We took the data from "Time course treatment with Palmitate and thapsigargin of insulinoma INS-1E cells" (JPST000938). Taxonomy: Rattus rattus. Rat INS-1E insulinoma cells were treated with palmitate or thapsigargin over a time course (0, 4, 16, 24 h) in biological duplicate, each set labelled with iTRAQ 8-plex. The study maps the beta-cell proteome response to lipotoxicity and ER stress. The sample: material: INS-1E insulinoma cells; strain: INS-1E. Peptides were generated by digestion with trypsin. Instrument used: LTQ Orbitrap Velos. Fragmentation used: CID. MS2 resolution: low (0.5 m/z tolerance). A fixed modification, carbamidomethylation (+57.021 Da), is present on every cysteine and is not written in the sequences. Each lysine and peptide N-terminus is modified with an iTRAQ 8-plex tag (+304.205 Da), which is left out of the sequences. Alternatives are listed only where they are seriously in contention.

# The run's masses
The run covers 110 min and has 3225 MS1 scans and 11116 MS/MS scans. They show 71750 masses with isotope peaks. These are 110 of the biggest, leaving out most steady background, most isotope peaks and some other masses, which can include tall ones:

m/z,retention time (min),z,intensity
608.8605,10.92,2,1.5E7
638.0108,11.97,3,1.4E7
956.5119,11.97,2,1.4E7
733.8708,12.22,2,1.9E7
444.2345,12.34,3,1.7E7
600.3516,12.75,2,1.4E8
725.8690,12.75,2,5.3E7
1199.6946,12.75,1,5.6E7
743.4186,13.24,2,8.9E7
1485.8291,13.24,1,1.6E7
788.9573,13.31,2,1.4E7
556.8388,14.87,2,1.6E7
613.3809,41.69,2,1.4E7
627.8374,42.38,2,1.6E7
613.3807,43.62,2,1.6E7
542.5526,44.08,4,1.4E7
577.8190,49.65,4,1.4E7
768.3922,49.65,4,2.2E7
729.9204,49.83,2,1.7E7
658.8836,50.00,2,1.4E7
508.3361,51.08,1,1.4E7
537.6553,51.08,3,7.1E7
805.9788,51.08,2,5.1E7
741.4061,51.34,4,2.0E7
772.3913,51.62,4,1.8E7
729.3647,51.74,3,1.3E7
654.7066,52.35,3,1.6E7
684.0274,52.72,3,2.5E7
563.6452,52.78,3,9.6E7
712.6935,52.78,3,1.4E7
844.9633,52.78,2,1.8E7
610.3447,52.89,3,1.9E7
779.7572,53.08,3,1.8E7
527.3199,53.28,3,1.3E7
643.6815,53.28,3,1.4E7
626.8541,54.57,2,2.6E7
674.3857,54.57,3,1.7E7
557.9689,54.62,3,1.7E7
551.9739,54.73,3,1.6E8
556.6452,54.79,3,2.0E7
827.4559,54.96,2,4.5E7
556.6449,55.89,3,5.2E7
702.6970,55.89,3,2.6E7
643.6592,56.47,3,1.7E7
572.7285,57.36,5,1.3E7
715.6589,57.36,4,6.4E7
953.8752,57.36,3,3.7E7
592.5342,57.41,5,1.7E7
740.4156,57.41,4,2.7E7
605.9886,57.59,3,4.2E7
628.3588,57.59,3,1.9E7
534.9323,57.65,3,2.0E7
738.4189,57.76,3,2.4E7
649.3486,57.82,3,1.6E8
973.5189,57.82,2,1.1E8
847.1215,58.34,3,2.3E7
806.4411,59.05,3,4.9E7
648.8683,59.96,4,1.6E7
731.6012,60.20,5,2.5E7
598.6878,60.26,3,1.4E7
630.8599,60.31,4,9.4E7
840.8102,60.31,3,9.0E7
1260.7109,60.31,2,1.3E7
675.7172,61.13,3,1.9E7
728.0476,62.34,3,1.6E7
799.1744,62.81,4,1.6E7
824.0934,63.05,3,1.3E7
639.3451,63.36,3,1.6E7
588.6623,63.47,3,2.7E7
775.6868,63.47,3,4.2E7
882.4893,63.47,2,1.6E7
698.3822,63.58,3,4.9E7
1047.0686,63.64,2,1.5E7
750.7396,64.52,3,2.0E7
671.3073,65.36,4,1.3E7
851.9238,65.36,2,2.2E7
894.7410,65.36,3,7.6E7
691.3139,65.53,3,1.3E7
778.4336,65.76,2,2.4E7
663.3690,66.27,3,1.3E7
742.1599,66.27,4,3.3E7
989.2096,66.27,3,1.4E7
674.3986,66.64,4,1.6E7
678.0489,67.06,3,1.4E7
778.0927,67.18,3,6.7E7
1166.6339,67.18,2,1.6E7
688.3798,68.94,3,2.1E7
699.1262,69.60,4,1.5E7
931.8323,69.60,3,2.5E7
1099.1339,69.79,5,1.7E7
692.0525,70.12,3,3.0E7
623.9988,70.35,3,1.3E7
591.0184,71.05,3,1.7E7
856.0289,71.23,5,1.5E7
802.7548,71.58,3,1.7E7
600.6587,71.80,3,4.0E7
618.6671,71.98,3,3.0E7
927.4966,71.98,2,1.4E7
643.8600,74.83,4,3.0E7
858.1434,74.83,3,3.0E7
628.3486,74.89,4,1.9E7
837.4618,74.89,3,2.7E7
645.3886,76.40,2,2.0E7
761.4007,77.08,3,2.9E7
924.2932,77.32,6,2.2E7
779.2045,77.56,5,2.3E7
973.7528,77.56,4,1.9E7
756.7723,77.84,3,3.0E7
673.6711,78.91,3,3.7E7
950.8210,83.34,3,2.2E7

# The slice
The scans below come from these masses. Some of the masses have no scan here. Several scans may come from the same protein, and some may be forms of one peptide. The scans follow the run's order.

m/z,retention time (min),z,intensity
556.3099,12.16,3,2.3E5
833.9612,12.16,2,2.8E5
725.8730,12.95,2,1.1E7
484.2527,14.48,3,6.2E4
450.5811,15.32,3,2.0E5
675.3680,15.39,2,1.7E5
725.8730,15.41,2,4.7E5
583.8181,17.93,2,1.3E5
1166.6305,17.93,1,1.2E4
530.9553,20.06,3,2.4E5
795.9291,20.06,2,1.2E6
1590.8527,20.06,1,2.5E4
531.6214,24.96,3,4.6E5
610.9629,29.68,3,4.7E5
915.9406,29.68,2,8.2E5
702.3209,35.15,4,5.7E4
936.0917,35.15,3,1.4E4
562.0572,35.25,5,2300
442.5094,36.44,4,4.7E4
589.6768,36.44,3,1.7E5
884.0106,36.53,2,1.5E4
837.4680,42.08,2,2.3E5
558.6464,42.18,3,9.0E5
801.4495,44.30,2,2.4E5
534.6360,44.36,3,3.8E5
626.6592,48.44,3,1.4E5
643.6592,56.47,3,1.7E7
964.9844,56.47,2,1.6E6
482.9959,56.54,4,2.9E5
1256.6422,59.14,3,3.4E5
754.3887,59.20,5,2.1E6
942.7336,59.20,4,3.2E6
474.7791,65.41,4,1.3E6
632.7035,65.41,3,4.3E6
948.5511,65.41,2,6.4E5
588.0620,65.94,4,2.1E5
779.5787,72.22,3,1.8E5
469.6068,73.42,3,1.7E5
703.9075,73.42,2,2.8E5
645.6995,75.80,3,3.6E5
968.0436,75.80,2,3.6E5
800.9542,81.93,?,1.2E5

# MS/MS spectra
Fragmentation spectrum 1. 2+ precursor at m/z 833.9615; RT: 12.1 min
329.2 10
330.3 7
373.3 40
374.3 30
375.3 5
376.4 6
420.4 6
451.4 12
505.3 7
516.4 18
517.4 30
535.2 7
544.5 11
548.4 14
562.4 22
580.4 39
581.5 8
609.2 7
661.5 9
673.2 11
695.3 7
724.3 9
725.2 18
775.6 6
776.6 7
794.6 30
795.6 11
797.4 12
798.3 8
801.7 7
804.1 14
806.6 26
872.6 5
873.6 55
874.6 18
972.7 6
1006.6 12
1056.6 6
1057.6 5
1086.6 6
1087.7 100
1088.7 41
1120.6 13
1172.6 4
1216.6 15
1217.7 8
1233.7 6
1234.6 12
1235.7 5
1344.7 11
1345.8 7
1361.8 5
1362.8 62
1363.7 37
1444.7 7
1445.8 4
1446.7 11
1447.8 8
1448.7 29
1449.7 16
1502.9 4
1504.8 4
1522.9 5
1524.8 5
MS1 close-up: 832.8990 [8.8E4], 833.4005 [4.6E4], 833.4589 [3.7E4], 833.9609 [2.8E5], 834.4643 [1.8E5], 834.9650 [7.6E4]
Top hit: AERPDVDEK - 99%
Protein: Cytoplasmic dynein 1 heavy chain 1 (Dync1h1, P38650, Rattus norvegicus)
Identified fragments:
b1	376.4
y1	451.4
b2	505.3
b7++	544.5
y2-H2O	562.4
y2	580.4
y2 M+1	581.5
b3	661.5
y3	695.3
y4-H2O	776.6
y4	794.6
y4 M+1	795.6
b5	873.6
b5 M+1	874.6
b6	972.7
y6	1006.6
b7	1087.7
b7 M+1	1088.7
b8	1216.6
b8 M+1	1217.7

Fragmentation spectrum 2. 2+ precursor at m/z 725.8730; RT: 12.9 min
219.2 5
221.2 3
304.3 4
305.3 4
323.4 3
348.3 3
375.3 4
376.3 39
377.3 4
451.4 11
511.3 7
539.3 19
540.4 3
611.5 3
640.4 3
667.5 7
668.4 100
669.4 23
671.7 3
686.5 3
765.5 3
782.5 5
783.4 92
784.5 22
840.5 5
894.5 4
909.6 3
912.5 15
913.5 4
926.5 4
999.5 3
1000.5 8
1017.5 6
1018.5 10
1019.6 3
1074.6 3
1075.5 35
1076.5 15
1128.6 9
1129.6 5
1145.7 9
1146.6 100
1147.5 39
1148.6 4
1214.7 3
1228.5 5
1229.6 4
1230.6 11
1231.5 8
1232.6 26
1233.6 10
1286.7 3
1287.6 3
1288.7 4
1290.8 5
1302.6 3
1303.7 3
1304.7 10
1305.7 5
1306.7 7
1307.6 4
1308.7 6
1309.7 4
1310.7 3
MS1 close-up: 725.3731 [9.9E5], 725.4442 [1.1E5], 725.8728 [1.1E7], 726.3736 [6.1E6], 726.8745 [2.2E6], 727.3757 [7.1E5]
Top hit: AYEDGCK - 99%
Protein: Stress-induced-phosphoprotein 1 (Stip1, O35814, Rattus norvegicus)
Identified fragments:
a1	348.3
b1	376.3
b1 M+1	377.3
y1	451.4
a2	511.3
b2	539.3
b2 M+1	540.4
y2	611.5
a3	640.4
y3 or b3	668.4
y4	783.4
y4 M+1	784.5
b5	840.5
y5-H2O	894.5
y5	912.5
y5 M+1	913.5
b6	1000.5
y6	1075.5
y6 M+1	1076.5

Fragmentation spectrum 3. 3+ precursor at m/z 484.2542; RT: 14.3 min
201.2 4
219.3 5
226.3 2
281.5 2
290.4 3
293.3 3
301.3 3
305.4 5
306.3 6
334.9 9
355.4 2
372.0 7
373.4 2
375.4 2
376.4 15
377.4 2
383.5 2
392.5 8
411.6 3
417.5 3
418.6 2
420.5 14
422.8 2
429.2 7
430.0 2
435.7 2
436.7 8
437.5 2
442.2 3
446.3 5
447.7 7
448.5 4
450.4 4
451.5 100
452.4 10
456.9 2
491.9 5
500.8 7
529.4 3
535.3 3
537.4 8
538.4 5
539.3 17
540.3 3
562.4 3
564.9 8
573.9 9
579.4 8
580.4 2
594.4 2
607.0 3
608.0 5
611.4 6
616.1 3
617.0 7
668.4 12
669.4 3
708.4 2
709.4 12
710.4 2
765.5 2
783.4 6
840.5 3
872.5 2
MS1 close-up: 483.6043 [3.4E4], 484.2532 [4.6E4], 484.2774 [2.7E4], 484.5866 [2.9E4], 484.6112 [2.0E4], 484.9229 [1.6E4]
The same neutral mass as scan 2, at another charge. The peaks in common include that scan's b1, b2, b5, y1 and y2.
Top hit: AYEDGCK - 99%
Protein: Stress-induced-phosphoprotein 1 (Stip1, O35814, Rattus norvegicus)
Identified fragments:
y3++ or b3++	334.9
b1	376.4
b1 M+1	377.4
y4++ or b4++	392.5
b5++	420.5
y1	451.5
y1 M+1	452.4
b2	539.3
b2 M+1	540.3
y2-NH3	594.4
y2	611.4
y3 or b3	668.4
b5	840.5

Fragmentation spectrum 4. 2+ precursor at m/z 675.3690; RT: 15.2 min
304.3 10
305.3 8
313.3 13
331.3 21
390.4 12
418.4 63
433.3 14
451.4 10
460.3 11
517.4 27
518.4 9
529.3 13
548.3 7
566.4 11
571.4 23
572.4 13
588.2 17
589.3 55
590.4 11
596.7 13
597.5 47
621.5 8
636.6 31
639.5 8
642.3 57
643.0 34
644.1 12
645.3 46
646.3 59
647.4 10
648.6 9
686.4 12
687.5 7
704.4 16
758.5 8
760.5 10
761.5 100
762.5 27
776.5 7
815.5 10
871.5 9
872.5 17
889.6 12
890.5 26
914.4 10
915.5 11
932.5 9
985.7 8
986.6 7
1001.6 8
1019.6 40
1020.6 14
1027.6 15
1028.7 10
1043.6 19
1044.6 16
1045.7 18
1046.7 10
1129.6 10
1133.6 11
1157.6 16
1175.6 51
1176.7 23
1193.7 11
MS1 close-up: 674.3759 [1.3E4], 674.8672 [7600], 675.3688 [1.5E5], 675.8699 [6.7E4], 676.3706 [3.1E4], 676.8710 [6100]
Top hit: LVEDEERR - 99%
Protein: Cytoplasmic dynein 1 heavy chain 1 (Dync1h1, P38650, Rattus norvegicus)
Identified fragments:
y2-H2O	313.3
y2	331.3
a1	390.4
b1	418.4
y3	460.3
b2	517.4
b2 M+1	518.4
y4-H2O	571.4
y4	589.3
y4 M+1	590.4
b3	646.3
b3 M+1	647.4
y5-H2O	686.4
y5	704.4
b4	761.5
b4 M+1	762.5
b5-H2O	872.5
b5	890.5
y7-H2O	914.4
y7-NH3	915.5
y7	932.5
b6-H2O	1001.6
b6	1019.6
b6 M+1	1020.6
b7-H2O	1157.6
b7	1175.6
b7 M+1	1176.7

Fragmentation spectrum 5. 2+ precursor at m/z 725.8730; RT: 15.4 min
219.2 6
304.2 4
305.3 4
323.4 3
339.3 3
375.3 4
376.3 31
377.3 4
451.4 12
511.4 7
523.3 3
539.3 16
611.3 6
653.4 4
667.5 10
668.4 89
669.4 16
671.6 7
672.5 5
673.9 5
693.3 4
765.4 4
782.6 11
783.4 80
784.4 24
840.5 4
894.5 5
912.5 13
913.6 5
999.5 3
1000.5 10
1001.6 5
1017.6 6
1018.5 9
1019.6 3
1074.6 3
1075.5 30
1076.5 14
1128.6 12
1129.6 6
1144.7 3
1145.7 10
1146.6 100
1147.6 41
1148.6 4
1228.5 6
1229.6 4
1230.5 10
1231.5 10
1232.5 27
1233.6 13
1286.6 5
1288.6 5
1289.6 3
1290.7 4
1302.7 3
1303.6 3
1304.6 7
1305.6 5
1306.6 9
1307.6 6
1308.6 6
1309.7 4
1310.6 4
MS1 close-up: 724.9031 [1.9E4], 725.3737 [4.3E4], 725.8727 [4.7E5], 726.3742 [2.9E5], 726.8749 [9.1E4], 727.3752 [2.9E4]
The same precursor as scan 2, but 2 min later. The peaks in common include scan 2's b2, b5, b6, y1, y2, y4, y5 and y6.
Top hit: AYEDGCK - 99%
Protein: Stress-induced-phosphoprotein 1 (Stip1, O35814, Rattus norvegicus)
Identified fragments:
b1	376.3
b1 M+1	377.3
y1	451.4
a2	511.4
b2	539.3
y2	611.3
y3 or b3	668.4
y4	783.4
y4 M+1	784.4
b5	840.5
y5-H2O	894.5
y5	912.5
y5 M+1	913.6
b6	1000.5
b6 M+1	1001.6
y6	1075.5
y6 M+1	1076.5

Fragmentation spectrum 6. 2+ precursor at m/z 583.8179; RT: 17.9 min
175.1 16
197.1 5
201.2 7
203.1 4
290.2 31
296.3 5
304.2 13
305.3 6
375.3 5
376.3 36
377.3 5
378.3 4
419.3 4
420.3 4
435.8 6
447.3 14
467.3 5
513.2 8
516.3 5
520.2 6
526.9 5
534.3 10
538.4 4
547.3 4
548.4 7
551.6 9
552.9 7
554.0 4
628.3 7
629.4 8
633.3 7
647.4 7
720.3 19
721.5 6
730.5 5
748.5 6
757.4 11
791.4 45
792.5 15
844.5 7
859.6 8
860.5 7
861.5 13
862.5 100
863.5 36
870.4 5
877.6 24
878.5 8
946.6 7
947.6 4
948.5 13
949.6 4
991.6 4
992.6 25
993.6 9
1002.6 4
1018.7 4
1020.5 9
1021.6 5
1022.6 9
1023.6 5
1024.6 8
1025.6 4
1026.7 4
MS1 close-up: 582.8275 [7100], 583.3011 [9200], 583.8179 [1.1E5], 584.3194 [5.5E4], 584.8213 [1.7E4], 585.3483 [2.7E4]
Top hit: AASLTEDR - 99%
Protein: Eukaryotic translation initiation factor 4 gamma 1 (Eif4g1, D3ZU13, Rattus norvegicus)
Identified fragments:
y1	175.1
y2	290.2
b1	376.3
b1 M+1	377.3
b2	447.3
y4	520.2
b3	534.3
b4-H2O	629.4
y5	633.3
b4	647.4
y6	720.3
y6 M+1	721.5
b5-H2O	730.5
b5	748.5
y7	791.4
y7 M+1	792.5
b6-H2O	859.6
b6	877.6
b6 M+1	878.5
b7	992.6
b7 M+1	993.6

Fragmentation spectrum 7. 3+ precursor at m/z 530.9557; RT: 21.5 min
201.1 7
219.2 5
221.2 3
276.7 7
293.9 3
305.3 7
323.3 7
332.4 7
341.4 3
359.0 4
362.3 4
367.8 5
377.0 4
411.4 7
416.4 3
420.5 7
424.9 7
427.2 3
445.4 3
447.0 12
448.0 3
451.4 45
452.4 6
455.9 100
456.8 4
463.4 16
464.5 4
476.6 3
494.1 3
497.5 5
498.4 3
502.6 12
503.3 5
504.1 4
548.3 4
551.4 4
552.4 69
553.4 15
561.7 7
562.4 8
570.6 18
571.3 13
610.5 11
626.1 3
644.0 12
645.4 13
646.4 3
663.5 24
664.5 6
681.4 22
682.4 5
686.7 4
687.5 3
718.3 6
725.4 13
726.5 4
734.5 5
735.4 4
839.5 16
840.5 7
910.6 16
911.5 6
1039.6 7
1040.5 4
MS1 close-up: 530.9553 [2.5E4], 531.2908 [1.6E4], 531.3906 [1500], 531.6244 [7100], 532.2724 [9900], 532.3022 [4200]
Top hit: GTFDNAETK - 99%
Protein: Cytoplasmic dynein 1 heavy chain 1 (Dync1h1, P38650, Rattus norvegicus)
Identified fragments:
b1	362.3
y4++	377.0
b2-H2O	445.4
b6-H2O++	447.0
y1	451.4
y1 M+1	452.4
b6++	455.9
b2	463.4
b2 M+1	464.5
y2	552.4
y2 M+1	553.4
b8++	570.6
b3	610.5
y3-H2O	663.5
y3	681.4
y3 M+1	682.4
b4	725.4
b4 M+1	726.5
y4-H2O	734.5
b5	839.5
b5 M+1	840.5
b6	910.6
b6 M+1	911.5
b7	1039.6
b7 M+1	1040.5

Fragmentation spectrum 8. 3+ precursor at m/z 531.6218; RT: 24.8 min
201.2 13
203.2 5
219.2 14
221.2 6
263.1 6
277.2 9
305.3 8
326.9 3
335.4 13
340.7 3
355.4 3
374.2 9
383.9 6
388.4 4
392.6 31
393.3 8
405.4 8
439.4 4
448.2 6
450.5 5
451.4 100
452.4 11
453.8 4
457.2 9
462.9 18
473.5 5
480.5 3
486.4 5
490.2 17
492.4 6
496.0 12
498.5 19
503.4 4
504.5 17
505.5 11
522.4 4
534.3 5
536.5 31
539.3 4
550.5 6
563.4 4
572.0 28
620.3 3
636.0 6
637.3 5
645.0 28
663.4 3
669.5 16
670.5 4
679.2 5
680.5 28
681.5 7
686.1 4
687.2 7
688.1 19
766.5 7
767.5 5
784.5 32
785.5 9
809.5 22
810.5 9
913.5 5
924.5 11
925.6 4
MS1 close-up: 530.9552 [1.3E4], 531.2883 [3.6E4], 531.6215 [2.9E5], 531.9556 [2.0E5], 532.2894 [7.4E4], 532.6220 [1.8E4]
Top hit: M(ox)NLMNM(ox)AK - 30%; MNLM(ox)NM(ox)AK - 15%
Too few site-determining ions to place the modification firmly.
Protein: Protein RUFY3 (Rufy3, Q5FVJ0, Rattus norvegicus), if the peptide is right
Identified fragments under the best match:
y3++	335.4
y4++	392.6
y1	451.4
b5++	462.9
y2-H2O	504.5
y2	522.4
b6++	536.5
b7++	572.0
y3	669.5
y3 M+1	670.5
b5	924.5
b5 M+1	925.6

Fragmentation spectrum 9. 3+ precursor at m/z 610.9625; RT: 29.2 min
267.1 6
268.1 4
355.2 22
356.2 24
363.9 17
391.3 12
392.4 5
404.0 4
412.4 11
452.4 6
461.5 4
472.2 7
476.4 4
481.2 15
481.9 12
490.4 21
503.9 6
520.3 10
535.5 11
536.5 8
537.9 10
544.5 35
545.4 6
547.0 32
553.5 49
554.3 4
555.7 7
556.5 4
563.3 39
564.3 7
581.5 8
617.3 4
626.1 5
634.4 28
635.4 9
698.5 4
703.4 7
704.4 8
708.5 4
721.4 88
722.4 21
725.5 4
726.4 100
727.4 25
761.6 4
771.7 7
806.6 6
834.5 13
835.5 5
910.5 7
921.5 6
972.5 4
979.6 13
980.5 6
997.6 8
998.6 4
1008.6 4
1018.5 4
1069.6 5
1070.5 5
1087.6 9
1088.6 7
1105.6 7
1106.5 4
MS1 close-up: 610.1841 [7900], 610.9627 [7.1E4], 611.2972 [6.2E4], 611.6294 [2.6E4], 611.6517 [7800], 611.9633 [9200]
Top hit: SGNYPSSLSNETDR - 99%
Protein: LanC like glutathione S-transferase 2 (Lancl2, A0ABK0LJ32, Rattus norvegicus)
Identified fragments:
b4++	363.9
y3	391.3
b5++	412.4
y8++	461.5
b7-H2O++	490.4
y4	520.3
y10-H2O++	544.5
b8-H2O++	547.0
y10++	553.5
b3	563.3
b3 M+1	564.3
y5-NH3	617.3
y5	634.4
y5 M+1	635.4
a4	698.5
y6-H2O	703.4
y6-NH3	704.4
b4-H2O	708.5
y6	721.4
y6 M+1	722.4
b4	726.4
b4 M+1	727.4
b5-NH3	806.6
y7	834.5
y7 M+1	835.5
b6	910.5
y8	921.5
b7-H2O	979.6
b7	997.6
b7 M+1	998.6
y9	1008.6
y10-H2O	1087.6
y10	1105.6
y10 M+1	1106.5

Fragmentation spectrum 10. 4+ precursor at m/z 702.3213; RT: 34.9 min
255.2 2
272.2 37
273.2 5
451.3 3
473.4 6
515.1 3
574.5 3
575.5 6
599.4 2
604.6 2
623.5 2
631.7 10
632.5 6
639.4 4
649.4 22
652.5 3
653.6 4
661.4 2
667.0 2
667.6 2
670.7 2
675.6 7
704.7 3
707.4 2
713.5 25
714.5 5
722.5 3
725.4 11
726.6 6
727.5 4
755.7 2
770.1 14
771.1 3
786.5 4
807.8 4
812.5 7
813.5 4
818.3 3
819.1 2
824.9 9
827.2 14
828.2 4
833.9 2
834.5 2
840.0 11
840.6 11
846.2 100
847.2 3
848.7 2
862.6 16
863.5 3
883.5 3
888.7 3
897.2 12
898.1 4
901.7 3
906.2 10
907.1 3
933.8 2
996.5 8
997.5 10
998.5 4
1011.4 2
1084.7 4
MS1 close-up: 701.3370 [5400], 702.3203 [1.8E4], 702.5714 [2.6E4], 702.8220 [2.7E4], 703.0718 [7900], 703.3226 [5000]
Top hit: SENSHSNSDYINASPIM(ox)DHDPR - 99%
Protein: Receptor-type tyrosine-protein phosphatase N2 (Ptprn2, Q63475, Rattus norvegicus)
Identified fragments:
y2-NH3	255.2
y2	272.2
b9++	631.7
y5	639.4
b10++	713.5
b4	722.5
b11++	770.1
y6	786.5
b12++	827.2
b13++	862.6
b14++	906.2
y8	996.5

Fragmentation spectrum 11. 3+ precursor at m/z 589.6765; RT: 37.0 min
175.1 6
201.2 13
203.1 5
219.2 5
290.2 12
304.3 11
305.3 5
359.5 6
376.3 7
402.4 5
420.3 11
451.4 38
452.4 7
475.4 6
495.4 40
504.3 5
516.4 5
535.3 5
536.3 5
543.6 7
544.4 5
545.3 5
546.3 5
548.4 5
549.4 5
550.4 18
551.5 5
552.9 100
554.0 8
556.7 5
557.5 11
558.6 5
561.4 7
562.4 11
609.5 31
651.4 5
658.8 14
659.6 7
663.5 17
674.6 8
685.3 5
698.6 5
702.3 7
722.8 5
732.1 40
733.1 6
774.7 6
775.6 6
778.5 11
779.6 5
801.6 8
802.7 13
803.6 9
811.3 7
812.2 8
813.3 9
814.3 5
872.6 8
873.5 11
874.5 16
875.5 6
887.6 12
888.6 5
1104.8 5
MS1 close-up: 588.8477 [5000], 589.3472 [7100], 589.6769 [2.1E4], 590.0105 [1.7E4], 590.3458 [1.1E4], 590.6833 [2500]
Top hit: DRVQADDLVK - 99%
Protein: Prolyl 3-hydroxylase 1 (P3h1, Q9R1J8, Rattus norvegicus)
Identified fragments:
b1	420.3
y1	451.4
y1 M+1	452.4
b6++	495.4
a2	548.4
y2	550.4
y2 M+1	551.5
b7++	552.9
b8++	609.5
b9++	658.8
y3	663.5
y9++	674.6
a4	775.6
y4	778.5
y4 M+1	779.6
b5	874.5

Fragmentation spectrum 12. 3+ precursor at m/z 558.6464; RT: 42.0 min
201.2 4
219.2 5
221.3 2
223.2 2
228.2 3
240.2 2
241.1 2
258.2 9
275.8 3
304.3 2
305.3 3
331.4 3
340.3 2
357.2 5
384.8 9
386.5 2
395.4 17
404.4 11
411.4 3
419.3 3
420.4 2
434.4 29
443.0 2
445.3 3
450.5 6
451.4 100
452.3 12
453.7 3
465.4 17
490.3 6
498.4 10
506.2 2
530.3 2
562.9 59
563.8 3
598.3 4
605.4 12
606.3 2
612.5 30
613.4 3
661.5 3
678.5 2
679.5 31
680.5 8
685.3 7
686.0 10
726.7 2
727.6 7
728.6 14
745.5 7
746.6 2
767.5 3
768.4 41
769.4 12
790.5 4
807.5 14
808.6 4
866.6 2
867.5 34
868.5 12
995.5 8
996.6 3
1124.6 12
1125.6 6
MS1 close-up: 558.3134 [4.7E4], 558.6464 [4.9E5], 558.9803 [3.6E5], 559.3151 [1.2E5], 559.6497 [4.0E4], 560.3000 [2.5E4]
Top hit: NADYVQEVK - 99%
Protein: Vesicle amine transport 1-like (Vat1l, M0R3N4, Rattus norvegicus)
Identified fragments:
y2++	275.8
y3++	340.3
b4++	384.8
y4-H2O++	395.4
y4++	404.4
b1	419.3
b5++	434.4
y1	451.4
y1 M+1	452.3
b2	490.3
b6++	498.4
b7++	562.9
b3	605.4
b3 M+1	606.3
b8++	612.5
y3-H2O	661.5
y3	679.5
y3 M+1	680.5
b4	768.4
b4 M+1	769.4
y4-NH3	790.5
y4	807.5
y4 M+1	808.6
b5	867.5
b5 M+1	868.5
b6	995.5
b6 M+1	996.6
b7	1124.6
b7 M+1	1125.6

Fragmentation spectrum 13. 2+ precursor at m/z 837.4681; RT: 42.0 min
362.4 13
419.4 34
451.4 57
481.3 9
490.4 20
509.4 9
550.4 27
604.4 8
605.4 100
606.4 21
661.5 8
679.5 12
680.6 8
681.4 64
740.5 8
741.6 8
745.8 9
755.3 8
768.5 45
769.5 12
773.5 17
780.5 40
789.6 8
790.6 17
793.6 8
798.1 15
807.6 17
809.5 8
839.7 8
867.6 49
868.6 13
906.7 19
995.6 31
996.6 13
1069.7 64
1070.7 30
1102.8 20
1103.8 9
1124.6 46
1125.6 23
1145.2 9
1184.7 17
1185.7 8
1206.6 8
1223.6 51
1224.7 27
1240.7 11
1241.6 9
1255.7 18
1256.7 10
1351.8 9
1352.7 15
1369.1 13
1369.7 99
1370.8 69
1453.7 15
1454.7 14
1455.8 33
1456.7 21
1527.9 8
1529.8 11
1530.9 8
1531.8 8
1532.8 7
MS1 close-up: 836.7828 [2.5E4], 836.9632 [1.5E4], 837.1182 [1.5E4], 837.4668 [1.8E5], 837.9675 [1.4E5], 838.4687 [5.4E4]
Same neutral mass as scan 12, at another charge and at about the same time. Shared peaks include scan 12's b3, b4, b5, b6, b7, y1, y3 and y4.
Top hit: NADYVQEVK - 99%
Protein: Vesicle amine transport 1-like (Vat1l, M0R3N4, Rattus norvegicus)
Identified fragments:
b1	419.4
y1	451.4
b2	490.4
y2	550.4
b3	605.4
b3 M+1	606.4
y3-H2O	661.5
y3	679.5
b4	768.5
b4 M+1	769.5
y4-H2O	789.6
y4-NH3	790.6
y4	807.6
b5	867.6
b5 M+1	868.6
y5	906.7
b6	995.6
b6 M+1	996.6
y6	1069.7
y6 M+1	1070.7
b7	1124.6
b7 M+1	1125.6
y7	1184.7
y7 M+1	1185.7
b8-NH3	1206.6
b8	1223.6
b8 M+1	1224.7
y8	1255.7
y8 M+1	1256.7

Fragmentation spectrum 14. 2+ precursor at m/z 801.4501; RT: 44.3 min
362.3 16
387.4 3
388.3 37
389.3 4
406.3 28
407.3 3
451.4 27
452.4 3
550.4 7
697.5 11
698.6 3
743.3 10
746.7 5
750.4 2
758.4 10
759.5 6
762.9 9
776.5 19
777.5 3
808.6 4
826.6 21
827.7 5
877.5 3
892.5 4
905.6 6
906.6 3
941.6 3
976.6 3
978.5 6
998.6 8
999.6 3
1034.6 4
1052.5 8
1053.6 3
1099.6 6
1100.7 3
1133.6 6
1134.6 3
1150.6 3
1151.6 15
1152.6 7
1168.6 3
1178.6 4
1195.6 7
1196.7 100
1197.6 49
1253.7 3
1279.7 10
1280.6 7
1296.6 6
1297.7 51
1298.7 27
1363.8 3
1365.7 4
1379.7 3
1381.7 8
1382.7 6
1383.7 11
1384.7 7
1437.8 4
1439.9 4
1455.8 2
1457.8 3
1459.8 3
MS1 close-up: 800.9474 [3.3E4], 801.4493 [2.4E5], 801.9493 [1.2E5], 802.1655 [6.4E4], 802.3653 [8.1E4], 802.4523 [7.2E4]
Top hit: TPTGDEFVK - 99%
Protein: DNA polymerase delta catalytic subunit (Pold1, O54747, Rattus norvegicus)
Identified fragments:
b1	406.3
b1 M+1	407.3
y1	451.4
y1 M+1	452.4
y2	550.4
y3	697.5
y3 M+1	698.6
b5-H2O	758.4
b5-H2O M+1	759.5
b5	776.5
b5 M+1	777.5
y4	826.6
y4 M+1	827.7
a6	877.5
b6	905.6
b6 M+1	906.6
y5	941.6
y6	998.6
y6 M+1	999.6
b7-H2O	1034.6
b7	1052.5
b7 M+1	1053.6
y7	1099.6
y7 M+1	1100.7
b8-H2O	1133.6
b8-H2O M+1	1134.6
b8	1151.6
b8 M+1	1152.6
y8-H2O	1178.6
y8	1196.7
y8 M+1	1197.6

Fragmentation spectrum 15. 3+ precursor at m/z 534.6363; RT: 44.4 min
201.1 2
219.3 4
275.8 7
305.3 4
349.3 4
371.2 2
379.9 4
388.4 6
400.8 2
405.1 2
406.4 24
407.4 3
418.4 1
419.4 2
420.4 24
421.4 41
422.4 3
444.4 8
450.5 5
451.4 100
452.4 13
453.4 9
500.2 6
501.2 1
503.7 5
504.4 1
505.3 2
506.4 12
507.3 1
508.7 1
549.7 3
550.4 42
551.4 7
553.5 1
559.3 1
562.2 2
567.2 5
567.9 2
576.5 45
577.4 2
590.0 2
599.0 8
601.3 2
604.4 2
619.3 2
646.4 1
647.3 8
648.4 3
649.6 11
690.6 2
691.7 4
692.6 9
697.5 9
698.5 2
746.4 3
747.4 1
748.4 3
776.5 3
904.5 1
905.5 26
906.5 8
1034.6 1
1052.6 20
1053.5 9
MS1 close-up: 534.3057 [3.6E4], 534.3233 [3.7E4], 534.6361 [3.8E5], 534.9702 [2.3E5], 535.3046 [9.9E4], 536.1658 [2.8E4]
Same neutral mass as scan 14, at another charge and at about the same time. The peaks in common include that scan's b1, b5, b6, b7, y1, y2 and y3.
Top hit: TPTGDEFVK - 99%
Protein: DNA polymerase delta catalytic subunit (Pold1, O54747, Rattus norvegicus)
Identified fragments:
y2++	275.8
y3++	349.3
b5-H2O++	379.9
b1	406.4
b1 M+1	407.4
b6-H2O++	444.4
y1	451.4
y1 M+1	452.4
y2	550.4
y2 M+1	551.4
a3 or b8++	576.5
y8++	599.0
y3	697.5
y3 M+1	698.5
b5	776.5
b6	905.5
b6 M+1	906.5
b7	1052.6
b7 M+1	1053.5

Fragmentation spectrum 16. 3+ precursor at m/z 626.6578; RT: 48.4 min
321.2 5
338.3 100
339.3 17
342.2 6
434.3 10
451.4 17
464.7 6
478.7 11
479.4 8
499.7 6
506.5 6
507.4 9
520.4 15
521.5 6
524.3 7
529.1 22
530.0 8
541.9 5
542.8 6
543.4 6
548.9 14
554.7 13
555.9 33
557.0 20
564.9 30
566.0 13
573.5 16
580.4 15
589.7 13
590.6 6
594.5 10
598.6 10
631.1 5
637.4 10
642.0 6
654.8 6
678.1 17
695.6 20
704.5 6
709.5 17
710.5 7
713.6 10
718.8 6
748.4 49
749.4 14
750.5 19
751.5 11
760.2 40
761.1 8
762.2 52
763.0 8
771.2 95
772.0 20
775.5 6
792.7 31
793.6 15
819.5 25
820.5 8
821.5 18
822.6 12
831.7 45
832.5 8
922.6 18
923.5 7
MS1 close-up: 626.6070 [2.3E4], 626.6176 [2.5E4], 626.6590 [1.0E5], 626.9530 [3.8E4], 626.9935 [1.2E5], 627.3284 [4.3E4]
Top hit: EAQDAHTALLADYR - 99%
Protein: Uveal autoantigen with coiled-coil domains and ankyrin repeats (Uaca, A6J551, Rattus norvegicus)
Identified fragments:
y2-NH3	321.2
y2	338.3
b1	434.3
b7-H2O++	520.4
y4	524.3
b8-H2O++	555.9
b8++	564.9
y5	637.4
b10++	678.1
b11-H2O++	704.5
b11++	713.6
b4	748.4
b4 M+1	749.4
y6	750.5
y6 M+1	751.5
b12-H2O++	762.2
b12++	771.2
b5	819.5
b5 M+1	820.5
y7	821.5
y7 M+1	822.6
y8	922.6
y8 M+1	923.5

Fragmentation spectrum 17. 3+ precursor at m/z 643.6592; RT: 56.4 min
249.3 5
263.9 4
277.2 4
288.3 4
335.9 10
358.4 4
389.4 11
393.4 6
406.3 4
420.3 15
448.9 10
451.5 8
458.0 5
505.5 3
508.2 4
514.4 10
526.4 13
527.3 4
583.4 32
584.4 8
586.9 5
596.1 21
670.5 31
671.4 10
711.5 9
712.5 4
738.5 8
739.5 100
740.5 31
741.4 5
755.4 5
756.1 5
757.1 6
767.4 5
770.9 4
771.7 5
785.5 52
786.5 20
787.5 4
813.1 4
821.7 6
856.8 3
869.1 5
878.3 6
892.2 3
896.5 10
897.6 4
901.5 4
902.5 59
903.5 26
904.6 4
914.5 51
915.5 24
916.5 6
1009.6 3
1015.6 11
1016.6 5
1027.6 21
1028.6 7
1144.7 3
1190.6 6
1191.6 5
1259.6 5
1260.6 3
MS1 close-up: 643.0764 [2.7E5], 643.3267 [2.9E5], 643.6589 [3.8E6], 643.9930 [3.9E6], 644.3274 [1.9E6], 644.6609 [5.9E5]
Top hit: DYGVYLEDSGHTLR - 99%
Protein: Peroxiredoxin-4 (Prdx4, Q9Z0V5, Rattus norvegicus)
Identified fragments:
y4++	263.9
y2	288.3
y6++	335.9
y3	389.4
y7++	393.4
b1	420.3
y8-H2O++	448.9
y8++	458.0
y9++	514.4
y4	526.4
y4 M+1	527.3
y5 or b2	583.4
y10-H2O++	586.9
y10++	596.1
y6	670.5
y6 M+1	671.4
a4	711.5
b4	739.5
b4 M+1	740.5
y13++	755.4
y7-H2O	767.4
b11++	770.9
y7	785.5
y7 M+1	786.5
b12++	821.7
y8-H2O	896.5
y8-H2O M+1	897.6
b5	902.5
b5 M+1	903.5
y8	914.5
y8 M+1	915.5
y9-H2O	1009.6
b6	1015.6
b6 M+1	1016.6
y9	1027.6
y9 M+1	1028.6
b7	1144.7
y10	1190.6
y10 M+1	1191.6
b8	1259.6
b8 M+1	1260.6

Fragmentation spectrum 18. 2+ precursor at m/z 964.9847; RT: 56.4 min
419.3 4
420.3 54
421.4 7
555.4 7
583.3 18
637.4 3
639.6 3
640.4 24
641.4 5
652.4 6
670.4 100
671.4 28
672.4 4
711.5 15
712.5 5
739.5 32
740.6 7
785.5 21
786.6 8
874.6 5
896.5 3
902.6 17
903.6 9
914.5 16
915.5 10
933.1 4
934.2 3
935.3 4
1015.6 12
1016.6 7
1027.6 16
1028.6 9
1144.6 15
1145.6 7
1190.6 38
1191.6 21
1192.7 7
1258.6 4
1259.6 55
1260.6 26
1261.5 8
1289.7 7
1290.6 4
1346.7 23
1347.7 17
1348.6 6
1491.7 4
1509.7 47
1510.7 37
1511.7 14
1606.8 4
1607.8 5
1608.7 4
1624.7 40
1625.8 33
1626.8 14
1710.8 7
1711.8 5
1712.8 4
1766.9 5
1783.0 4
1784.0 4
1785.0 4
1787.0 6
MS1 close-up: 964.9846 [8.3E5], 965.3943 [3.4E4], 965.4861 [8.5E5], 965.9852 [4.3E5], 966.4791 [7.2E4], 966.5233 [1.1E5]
Same neutral mass as scan 17, at another charge and at about the same time. The peaks in common include that scan's b6, b7, b8, y6, y7, y8, y9 and y10.
Top hit: DYGVYLEDSGHTLR - 99%
Protein: Peroxiredoxin-4 (Prdx4, Q9Z0V5, Rattus norvegicus)
Identified fragments:
b1	420.3
b1 M+1	421.4
a2	555.4
b2 or y5	583.3
b3	640.4
b3 M+1	641.4
y6-H2O	652.4
y6	670.4
y6 M+1	671.4
a4	711.5
b4	739.5
b4 M+1	740.6
y7	785.5
y7 M+1	786.6
a5	874.6
y8-H2O	896.5
b5	902.6
b5 M+1	903.6
y8	914.5
y8 M+1	915.5
b6	1015.6
b6 M+1	1016.6
y9	1027.6
y9 M+1	1028.6
b7	1144.6
b7 M+1	1145.6
y10	1190.6
y10 M+1	1191.6
b8	1259.6
b8 M+1	1260.6
y11	1289.7
y11 M+1	1290.6
b9 or y12	1346.7
y13	1509.7
y13 M+1	1510.7

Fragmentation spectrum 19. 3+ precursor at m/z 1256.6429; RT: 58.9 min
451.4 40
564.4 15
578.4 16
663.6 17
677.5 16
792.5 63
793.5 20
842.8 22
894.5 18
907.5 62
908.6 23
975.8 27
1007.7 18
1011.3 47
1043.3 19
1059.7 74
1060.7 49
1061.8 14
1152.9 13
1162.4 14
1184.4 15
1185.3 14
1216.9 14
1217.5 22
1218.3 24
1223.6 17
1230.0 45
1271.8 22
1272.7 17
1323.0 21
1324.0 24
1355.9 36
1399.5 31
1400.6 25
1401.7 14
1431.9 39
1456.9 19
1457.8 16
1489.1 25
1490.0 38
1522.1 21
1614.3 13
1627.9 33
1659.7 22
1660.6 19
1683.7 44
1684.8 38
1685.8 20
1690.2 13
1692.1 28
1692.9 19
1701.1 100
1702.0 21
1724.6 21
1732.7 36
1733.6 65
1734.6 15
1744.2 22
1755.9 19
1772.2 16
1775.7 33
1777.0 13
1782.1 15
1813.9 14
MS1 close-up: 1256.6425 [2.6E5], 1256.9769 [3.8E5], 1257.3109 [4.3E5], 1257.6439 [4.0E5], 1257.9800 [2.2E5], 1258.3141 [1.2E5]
Top hit: SSVVDDM(ox)VQSNRVLYAPGEEPDHCVVIK - 90%
Protein: Inositol-3-phosphate synthase 1 (Isyna1, Q6AYK3, Rattus norvegicus)
Identified fragments:
y1	451.4
y2	564.4
b3	578.4
y3	663.6
b4	677.5
b5	792.5
b5 M+1	793.5
y12++	842.8
b6	907.5
b6 M+1	908.6
b15++	1007.7
b16++	1043.3
y6	1059.7
y6 M+1	1060.7
y8	1271.8
y8 M+1	1272.7
y23++	1489.1
b27++	1659.7
y12	1683.7
y12 M+1	1684.8

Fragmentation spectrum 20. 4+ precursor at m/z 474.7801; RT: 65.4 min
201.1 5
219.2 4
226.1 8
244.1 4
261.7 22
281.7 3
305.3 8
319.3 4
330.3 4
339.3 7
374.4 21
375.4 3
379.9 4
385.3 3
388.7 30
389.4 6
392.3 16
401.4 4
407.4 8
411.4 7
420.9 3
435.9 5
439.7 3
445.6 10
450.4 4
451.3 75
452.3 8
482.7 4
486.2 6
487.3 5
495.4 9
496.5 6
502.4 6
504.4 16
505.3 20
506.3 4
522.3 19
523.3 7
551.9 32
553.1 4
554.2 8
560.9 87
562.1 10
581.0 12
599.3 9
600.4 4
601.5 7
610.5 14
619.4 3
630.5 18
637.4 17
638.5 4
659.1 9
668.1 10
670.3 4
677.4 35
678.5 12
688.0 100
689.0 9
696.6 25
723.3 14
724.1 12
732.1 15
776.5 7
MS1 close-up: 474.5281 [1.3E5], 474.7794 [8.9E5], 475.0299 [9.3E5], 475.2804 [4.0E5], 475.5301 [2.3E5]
Top hit: SLGDVLRDVDAK - 99%
Protein: Translation initiation factor eIF2B subunit epsilon (Eif2b5, Q64350, Rattus norvegicus)
Identified fragments:
y2++	261.7
y7+++	374.4
b1	392.3
y8+++	407.4
b6++ or y9+++	445.6
y1	451.3
y1 M+1	452.3
y6-H2O++	495.4
y6++ or y2-H2O	504.4
b2	505.3
b2 M+1	506.3
y2	522.3
y7-H2O++	551.9
y7++	560.9
b8++	581.0
y8++	610.5
y3-H2O	619.4
b9++	630.5
y3	637.4
y3 M+1	638.5
y9-H2O++	659.1
y9++	668.1
b4	677.4
b4 M+1	678.5
b10++	688.0
y10++	696.6
b11++	723.3
b5	776.5

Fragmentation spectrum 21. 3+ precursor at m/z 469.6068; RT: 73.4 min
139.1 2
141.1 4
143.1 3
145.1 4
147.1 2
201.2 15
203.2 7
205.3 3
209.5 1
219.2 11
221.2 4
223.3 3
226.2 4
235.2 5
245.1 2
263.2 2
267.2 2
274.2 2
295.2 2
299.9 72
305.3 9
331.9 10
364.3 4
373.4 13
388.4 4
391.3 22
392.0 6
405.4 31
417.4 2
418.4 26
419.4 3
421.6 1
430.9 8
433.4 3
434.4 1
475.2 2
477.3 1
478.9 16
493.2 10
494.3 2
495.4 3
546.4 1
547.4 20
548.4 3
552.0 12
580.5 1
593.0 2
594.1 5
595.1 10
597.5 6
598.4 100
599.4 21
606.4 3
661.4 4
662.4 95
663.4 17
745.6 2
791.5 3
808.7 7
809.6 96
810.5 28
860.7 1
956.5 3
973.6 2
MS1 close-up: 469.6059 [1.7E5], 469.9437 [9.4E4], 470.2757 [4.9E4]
Top hit: IFPFFIYR - 95%
Protein: Submandibular gland secretory Glx-rich protein CB (Grpcb, P08462, Rattus norvegicus)
Identified fragments:
y3++	226.2
y4++	299.9
b3++	331.9
y5++	373.4
b4++	405.4
b1	418.4
b1 M+1	419.4
y3-H2O	433.4
b5++	478.9
y7++	495.4
b2-H2O	547.4
b2-H2O M+1	548.4
y4	598.4
y4 M+1	599.4
b3	662.4
b3 M+1	663.4
y5	745.6
b4-H2O	791.5
b4	809.6
b4 M+1	810.5
b5	956.5

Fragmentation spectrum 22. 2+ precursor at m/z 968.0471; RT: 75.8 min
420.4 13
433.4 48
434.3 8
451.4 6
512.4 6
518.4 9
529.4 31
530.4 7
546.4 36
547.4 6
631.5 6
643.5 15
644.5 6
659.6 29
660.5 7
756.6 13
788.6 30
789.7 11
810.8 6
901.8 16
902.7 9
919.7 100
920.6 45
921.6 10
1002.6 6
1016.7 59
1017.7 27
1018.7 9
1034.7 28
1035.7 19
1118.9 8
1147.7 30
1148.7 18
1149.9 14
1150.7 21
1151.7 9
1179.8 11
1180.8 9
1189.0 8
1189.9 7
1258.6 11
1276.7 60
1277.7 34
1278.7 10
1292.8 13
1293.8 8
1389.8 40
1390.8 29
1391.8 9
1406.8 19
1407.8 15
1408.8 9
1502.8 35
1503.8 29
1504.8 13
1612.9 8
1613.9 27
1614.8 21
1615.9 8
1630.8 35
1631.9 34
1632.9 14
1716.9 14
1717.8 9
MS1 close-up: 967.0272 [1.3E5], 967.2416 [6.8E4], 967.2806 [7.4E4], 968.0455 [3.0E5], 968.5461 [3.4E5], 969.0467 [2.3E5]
Top hit: QLIELDYLNPGSIR - 99%
Protein: Probable ATP-dependent RNA helicase DDX20 (Ddx20, F1MAM8, Rattus norvegicus)
Identified fragments:
b1	433.4
b1 M+1	434.3
y8-H2O++	451.4
y5-NH3	512.4
a2	518.4
y5	529.4
y5 M+1	530.4
b2	546.4
b2 M+1	547.4
a3	631.5
y6	643.5
y6 M+1	644.5
b3	659.6
b3 M+1	660.5
y7	756.6
b4	788.6
b4 M+1	789.7
b5	901.8
b5 M+1	902.7
y8	919.7
y8 M+1	920.6
b6	1016.7
b6 M+1	1017.7
y9	1034.7
y9 M+1	1035.7
y10	1147.7
y10 M+1	1148.7
b7	1179.8
b7 M+1	1180.8
y11	1276.7
y11 M+1	1277.7
b8	1292.8
b8 M+1	1293.8
y12	1389.8
y12 M+1	1390.8
b9	1406.8
b9 M+1	1407.8
y13	1502.8
b12-NH3	1630.8
b12-NH3 M+1	1631.9

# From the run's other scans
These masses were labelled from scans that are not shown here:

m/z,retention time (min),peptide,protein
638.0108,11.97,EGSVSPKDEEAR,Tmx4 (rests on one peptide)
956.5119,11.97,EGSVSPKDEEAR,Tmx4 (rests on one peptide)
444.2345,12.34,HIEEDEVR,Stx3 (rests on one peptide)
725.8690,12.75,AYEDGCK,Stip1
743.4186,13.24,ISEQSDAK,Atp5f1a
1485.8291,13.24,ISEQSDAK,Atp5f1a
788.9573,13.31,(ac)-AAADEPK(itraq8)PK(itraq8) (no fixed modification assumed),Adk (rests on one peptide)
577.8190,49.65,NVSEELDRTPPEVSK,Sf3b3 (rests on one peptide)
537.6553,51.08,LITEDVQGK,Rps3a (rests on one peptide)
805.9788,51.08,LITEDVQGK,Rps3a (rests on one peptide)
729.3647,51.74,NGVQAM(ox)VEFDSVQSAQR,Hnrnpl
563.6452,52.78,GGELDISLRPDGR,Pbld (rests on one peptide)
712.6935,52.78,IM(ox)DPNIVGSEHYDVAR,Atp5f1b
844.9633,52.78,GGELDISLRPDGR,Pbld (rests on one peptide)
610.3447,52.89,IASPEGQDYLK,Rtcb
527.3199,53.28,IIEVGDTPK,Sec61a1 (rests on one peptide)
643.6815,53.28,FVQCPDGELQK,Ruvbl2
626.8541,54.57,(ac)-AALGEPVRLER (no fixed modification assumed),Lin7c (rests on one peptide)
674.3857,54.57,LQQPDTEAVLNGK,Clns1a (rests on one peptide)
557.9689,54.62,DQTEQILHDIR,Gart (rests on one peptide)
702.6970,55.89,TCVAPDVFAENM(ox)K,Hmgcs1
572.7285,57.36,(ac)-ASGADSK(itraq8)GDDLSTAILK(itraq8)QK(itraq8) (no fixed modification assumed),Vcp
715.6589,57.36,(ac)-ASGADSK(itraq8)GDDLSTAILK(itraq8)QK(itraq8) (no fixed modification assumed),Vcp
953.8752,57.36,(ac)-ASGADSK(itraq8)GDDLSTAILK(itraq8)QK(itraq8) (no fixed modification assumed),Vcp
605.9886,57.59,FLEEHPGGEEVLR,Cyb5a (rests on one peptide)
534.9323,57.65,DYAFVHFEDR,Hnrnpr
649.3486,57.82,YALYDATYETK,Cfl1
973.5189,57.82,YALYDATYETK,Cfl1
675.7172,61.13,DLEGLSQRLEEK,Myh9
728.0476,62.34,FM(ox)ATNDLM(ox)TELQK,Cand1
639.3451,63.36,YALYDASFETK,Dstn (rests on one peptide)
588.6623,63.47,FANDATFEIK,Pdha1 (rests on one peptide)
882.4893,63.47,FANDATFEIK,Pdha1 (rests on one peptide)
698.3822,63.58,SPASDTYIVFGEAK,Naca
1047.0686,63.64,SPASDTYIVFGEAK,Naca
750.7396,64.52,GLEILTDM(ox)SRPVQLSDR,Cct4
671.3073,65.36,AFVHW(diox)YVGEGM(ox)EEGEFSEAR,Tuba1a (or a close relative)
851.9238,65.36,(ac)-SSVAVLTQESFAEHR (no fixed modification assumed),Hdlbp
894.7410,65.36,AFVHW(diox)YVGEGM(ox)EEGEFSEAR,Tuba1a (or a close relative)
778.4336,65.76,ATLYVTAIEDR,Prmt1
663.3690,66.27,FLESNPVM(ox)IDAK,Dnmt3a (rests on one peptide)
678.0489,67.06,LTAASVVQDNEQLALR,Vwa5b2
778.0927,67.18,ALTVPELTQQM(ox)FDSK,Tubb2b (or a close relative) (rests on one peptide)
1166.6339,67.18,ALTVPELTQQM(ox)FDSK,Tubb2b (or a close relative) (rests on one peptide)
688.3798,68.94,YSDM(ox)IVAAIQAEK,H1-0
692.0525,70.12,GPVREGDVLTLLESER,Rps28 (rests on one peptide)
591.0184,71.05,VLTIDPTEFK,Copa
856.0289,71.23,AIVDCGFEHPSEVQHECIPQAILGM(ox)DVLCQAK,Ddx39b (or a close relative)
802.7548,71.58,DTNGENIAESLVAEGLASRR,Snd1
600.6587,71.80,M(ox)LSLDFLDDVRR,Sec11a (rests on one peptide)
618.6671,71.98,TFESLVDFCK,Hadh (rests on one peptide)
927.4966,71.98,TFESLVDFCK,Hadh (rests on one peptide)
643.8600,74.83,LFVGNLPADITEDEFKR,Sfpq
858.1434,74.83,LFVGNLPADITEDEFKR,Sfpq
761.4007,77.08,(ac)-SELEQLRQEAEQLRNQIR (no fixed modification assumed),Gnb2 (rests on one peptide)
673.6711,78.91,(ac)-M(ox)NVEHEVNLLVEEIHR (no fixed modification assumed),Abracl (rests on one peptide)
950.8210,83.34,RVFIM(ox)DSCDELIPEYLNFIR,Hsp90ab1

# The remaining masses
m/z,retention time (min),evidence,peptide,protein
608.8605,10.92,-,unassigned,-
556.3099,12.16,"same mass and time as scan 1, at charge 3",AERPDVDEK,Dync1h1
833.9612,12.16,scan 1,AERPDVDEK,Dync1h1
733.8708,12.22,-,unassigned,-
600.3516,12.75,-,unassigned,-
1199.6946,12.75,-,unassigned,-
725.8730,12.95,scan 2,AYEDGCK,Stip1
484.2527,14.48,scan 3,AYEDGCK,Stip1
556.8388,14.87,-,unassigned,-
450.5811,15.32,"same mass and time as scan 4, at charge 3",LVEDEERR,Dync1h1
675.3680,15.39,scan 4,LVEDEERR,Dync1h1
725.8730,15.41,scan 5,AYEDGCK,Stip1
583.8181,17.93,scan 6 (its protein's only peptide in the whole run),AASLTEDR,Eif4g1 (rests on one peptide)
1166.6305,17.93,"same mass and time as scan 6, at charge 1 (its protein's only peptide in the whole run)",AASLTEDR,Eif4g1 (rests on one peptide)
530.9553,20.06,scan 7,GTFDNAETK,Dync1h1
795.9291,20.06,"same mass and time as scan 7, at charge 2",GTFDNAETK,Dync1h1
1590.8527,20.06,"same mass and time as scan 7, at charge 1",GTFDNAETK,Dync1h1
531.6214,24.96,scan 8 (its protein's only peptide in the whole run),M(ox)NLMNM(ox)AK (only a guess),"Rufy3, if the peptide is right (rests on one peptide)"
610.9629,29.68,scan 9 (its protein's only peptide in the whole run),SGNYPSSLSNETDR,Lancl2 (rests on one peptide)
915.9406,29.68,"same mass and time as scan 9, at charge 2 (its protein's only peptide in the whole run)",SGNYPSSLSNETDR,Lancl2 (rests on one peptide)
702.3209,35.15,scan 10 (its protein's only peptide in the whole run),SENSHSNSDYINASPIM(ox)DHDPR,Ptprn2 (rests on one peptide)
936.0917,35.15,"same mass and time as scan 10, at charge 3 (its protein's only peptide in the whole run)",SENSHSNSDYINASPIM(ox)DHDPR,Ptprn2 (rests on one peptide)
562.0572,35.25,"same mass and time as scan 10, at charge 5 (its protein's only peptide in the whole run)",SENSHSNSDYINASPIM(ox)DHDPR,Ptprn2 (rests on one peptide)
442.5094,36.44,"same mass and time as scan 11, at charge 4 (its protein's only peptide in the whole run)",DRVQADDLVK,P3h1 (rests on one peptide)
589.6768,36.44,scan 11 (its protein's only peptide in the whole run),DRVQADDLVK,P3h1 (rests on one peptide)
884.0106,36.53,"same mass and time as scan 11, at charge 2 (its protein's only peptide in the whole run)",DRVQADDLVK,P3h1 (rests on one peptide)
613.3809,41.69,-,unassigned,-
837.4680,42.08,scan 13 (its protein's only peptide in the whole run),NADYVQEVK,Vat1l (rests on one peptide)
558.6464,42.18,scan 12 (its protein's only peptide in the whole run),NADYVQEVK,Vat1l (rests on one peptide)
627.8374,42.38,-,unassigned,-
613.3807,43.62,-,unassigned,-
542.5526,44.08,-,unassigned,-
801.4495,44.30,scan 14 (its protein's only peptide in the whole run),TPTGDEFVK,Pold1 (rests on one peptide)
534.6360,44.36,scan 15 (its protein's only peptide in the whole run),TPTGDEFVK,Pold1 (rests on one peptide)
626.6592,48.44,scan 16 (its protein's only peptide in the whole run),EAQDAHTALLADYR,Uaca (rests on one peptide)
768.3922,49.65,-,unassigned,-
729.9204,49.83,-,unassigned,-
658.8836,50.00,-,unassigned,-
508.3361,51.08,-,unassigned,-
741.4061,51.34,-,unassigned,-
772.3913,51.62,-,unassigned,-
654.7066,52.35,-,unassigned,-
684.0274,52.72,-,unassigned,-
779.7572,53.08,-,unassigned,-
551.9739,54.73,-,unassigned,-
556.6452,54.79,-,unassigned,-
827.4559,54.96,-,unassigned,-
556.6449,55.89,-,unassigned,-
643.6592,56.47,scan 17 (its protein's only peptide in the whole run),DYGVYLEDSGHTLR,Prdx4 (rests on one peptide)
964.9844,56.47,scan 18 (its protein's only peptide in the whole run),DYGVYLEDSGHTLR,Prdx4 (rests on one peptide)
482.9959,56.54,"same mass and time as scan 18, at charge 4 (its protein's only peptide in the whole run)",DYGVYLEDSGHTLR,Prdx4 (rests on one peptide)
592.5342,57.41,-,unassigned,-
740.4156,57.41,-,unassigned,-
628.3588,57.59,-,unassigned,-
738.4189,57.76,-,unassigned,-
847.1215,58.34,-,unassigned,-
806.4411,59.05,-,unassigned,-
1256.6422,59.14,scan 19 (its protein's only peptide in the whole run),SSVVDDM(ox)VQSNRVLYAPGEEPDHCVVIK,Isyna1 (rests on one peptide)
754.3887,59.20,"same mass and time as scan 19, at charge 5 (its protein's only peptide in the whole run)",SSVVDDM(ox)VQSNRVLYAPGEEPDHCVVIK,Isyna1 (rests on one peptide)
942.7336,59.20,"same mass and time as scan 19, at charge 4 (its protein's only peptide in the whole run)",SSVVDDM(ox)VQSNRVLYAPGEEPDHCVVIK,Isyna1 (rests on one peptide)
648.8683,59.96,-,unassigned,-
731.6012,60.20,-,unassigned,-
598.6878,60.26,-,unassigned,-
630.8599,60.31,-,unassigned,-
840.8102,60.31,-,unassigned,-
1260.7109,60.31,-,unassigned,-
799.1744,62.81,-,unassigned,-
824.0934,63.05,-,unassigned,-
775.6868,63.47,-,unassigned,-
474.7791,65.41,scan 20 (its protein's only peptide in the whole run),SLGDVLRDVDAK,Eif2b5 (rests on one peptide)
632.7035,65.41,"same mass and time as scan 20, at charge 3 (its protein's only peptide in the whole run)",SLGDVLRDVDAK,Eif2b5 (rests on one peptide)
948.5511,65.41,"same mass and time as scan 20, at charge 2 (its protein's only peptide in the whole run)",SLGDVLRDVDAK,Eif2b5 (rests on one peptide)
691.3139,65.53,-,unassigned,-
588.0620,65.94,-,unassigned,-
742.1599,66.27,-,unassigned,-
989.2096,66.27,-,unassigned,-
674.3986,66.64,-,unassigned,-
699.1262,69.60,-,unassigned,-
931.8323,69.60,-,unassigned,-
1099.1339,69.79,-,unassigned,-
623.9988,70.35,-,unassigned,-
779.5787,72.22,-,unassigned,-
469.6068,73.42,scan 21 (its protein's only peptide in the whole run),IFPFFIYR,Grpcb (rests on one peptide)
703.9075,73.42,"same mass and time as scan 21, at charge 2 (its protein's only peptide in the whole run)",IFPFFIYR,Grpcb (rests on one peptide)
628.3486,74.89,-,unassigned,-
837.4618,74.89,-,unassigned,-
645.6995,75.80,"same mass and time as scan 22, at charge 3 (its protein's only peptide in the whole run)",QLIELDYLNPGSIR,Ddx20 (rests on one peptide)
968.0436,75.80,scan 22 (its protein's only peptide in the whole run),QLIELDYLNPGSIR,Ddx20 (rests on one peptide)
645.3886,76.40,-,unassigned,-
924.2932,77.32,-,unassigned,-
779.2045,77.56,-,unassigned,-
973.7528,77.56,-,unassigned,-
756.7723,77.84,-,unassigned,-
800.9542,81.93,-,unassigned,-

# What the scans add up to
- Scans 1, 4 and 7: 3 peptides of Cytoplasmic dynein 1 heavy chain 1 (Dync1h1, P38650, Rattus norvegicus). These scans cover residues 1089-1097, 2835-2842 and 3717-3725 of its 4644 residues.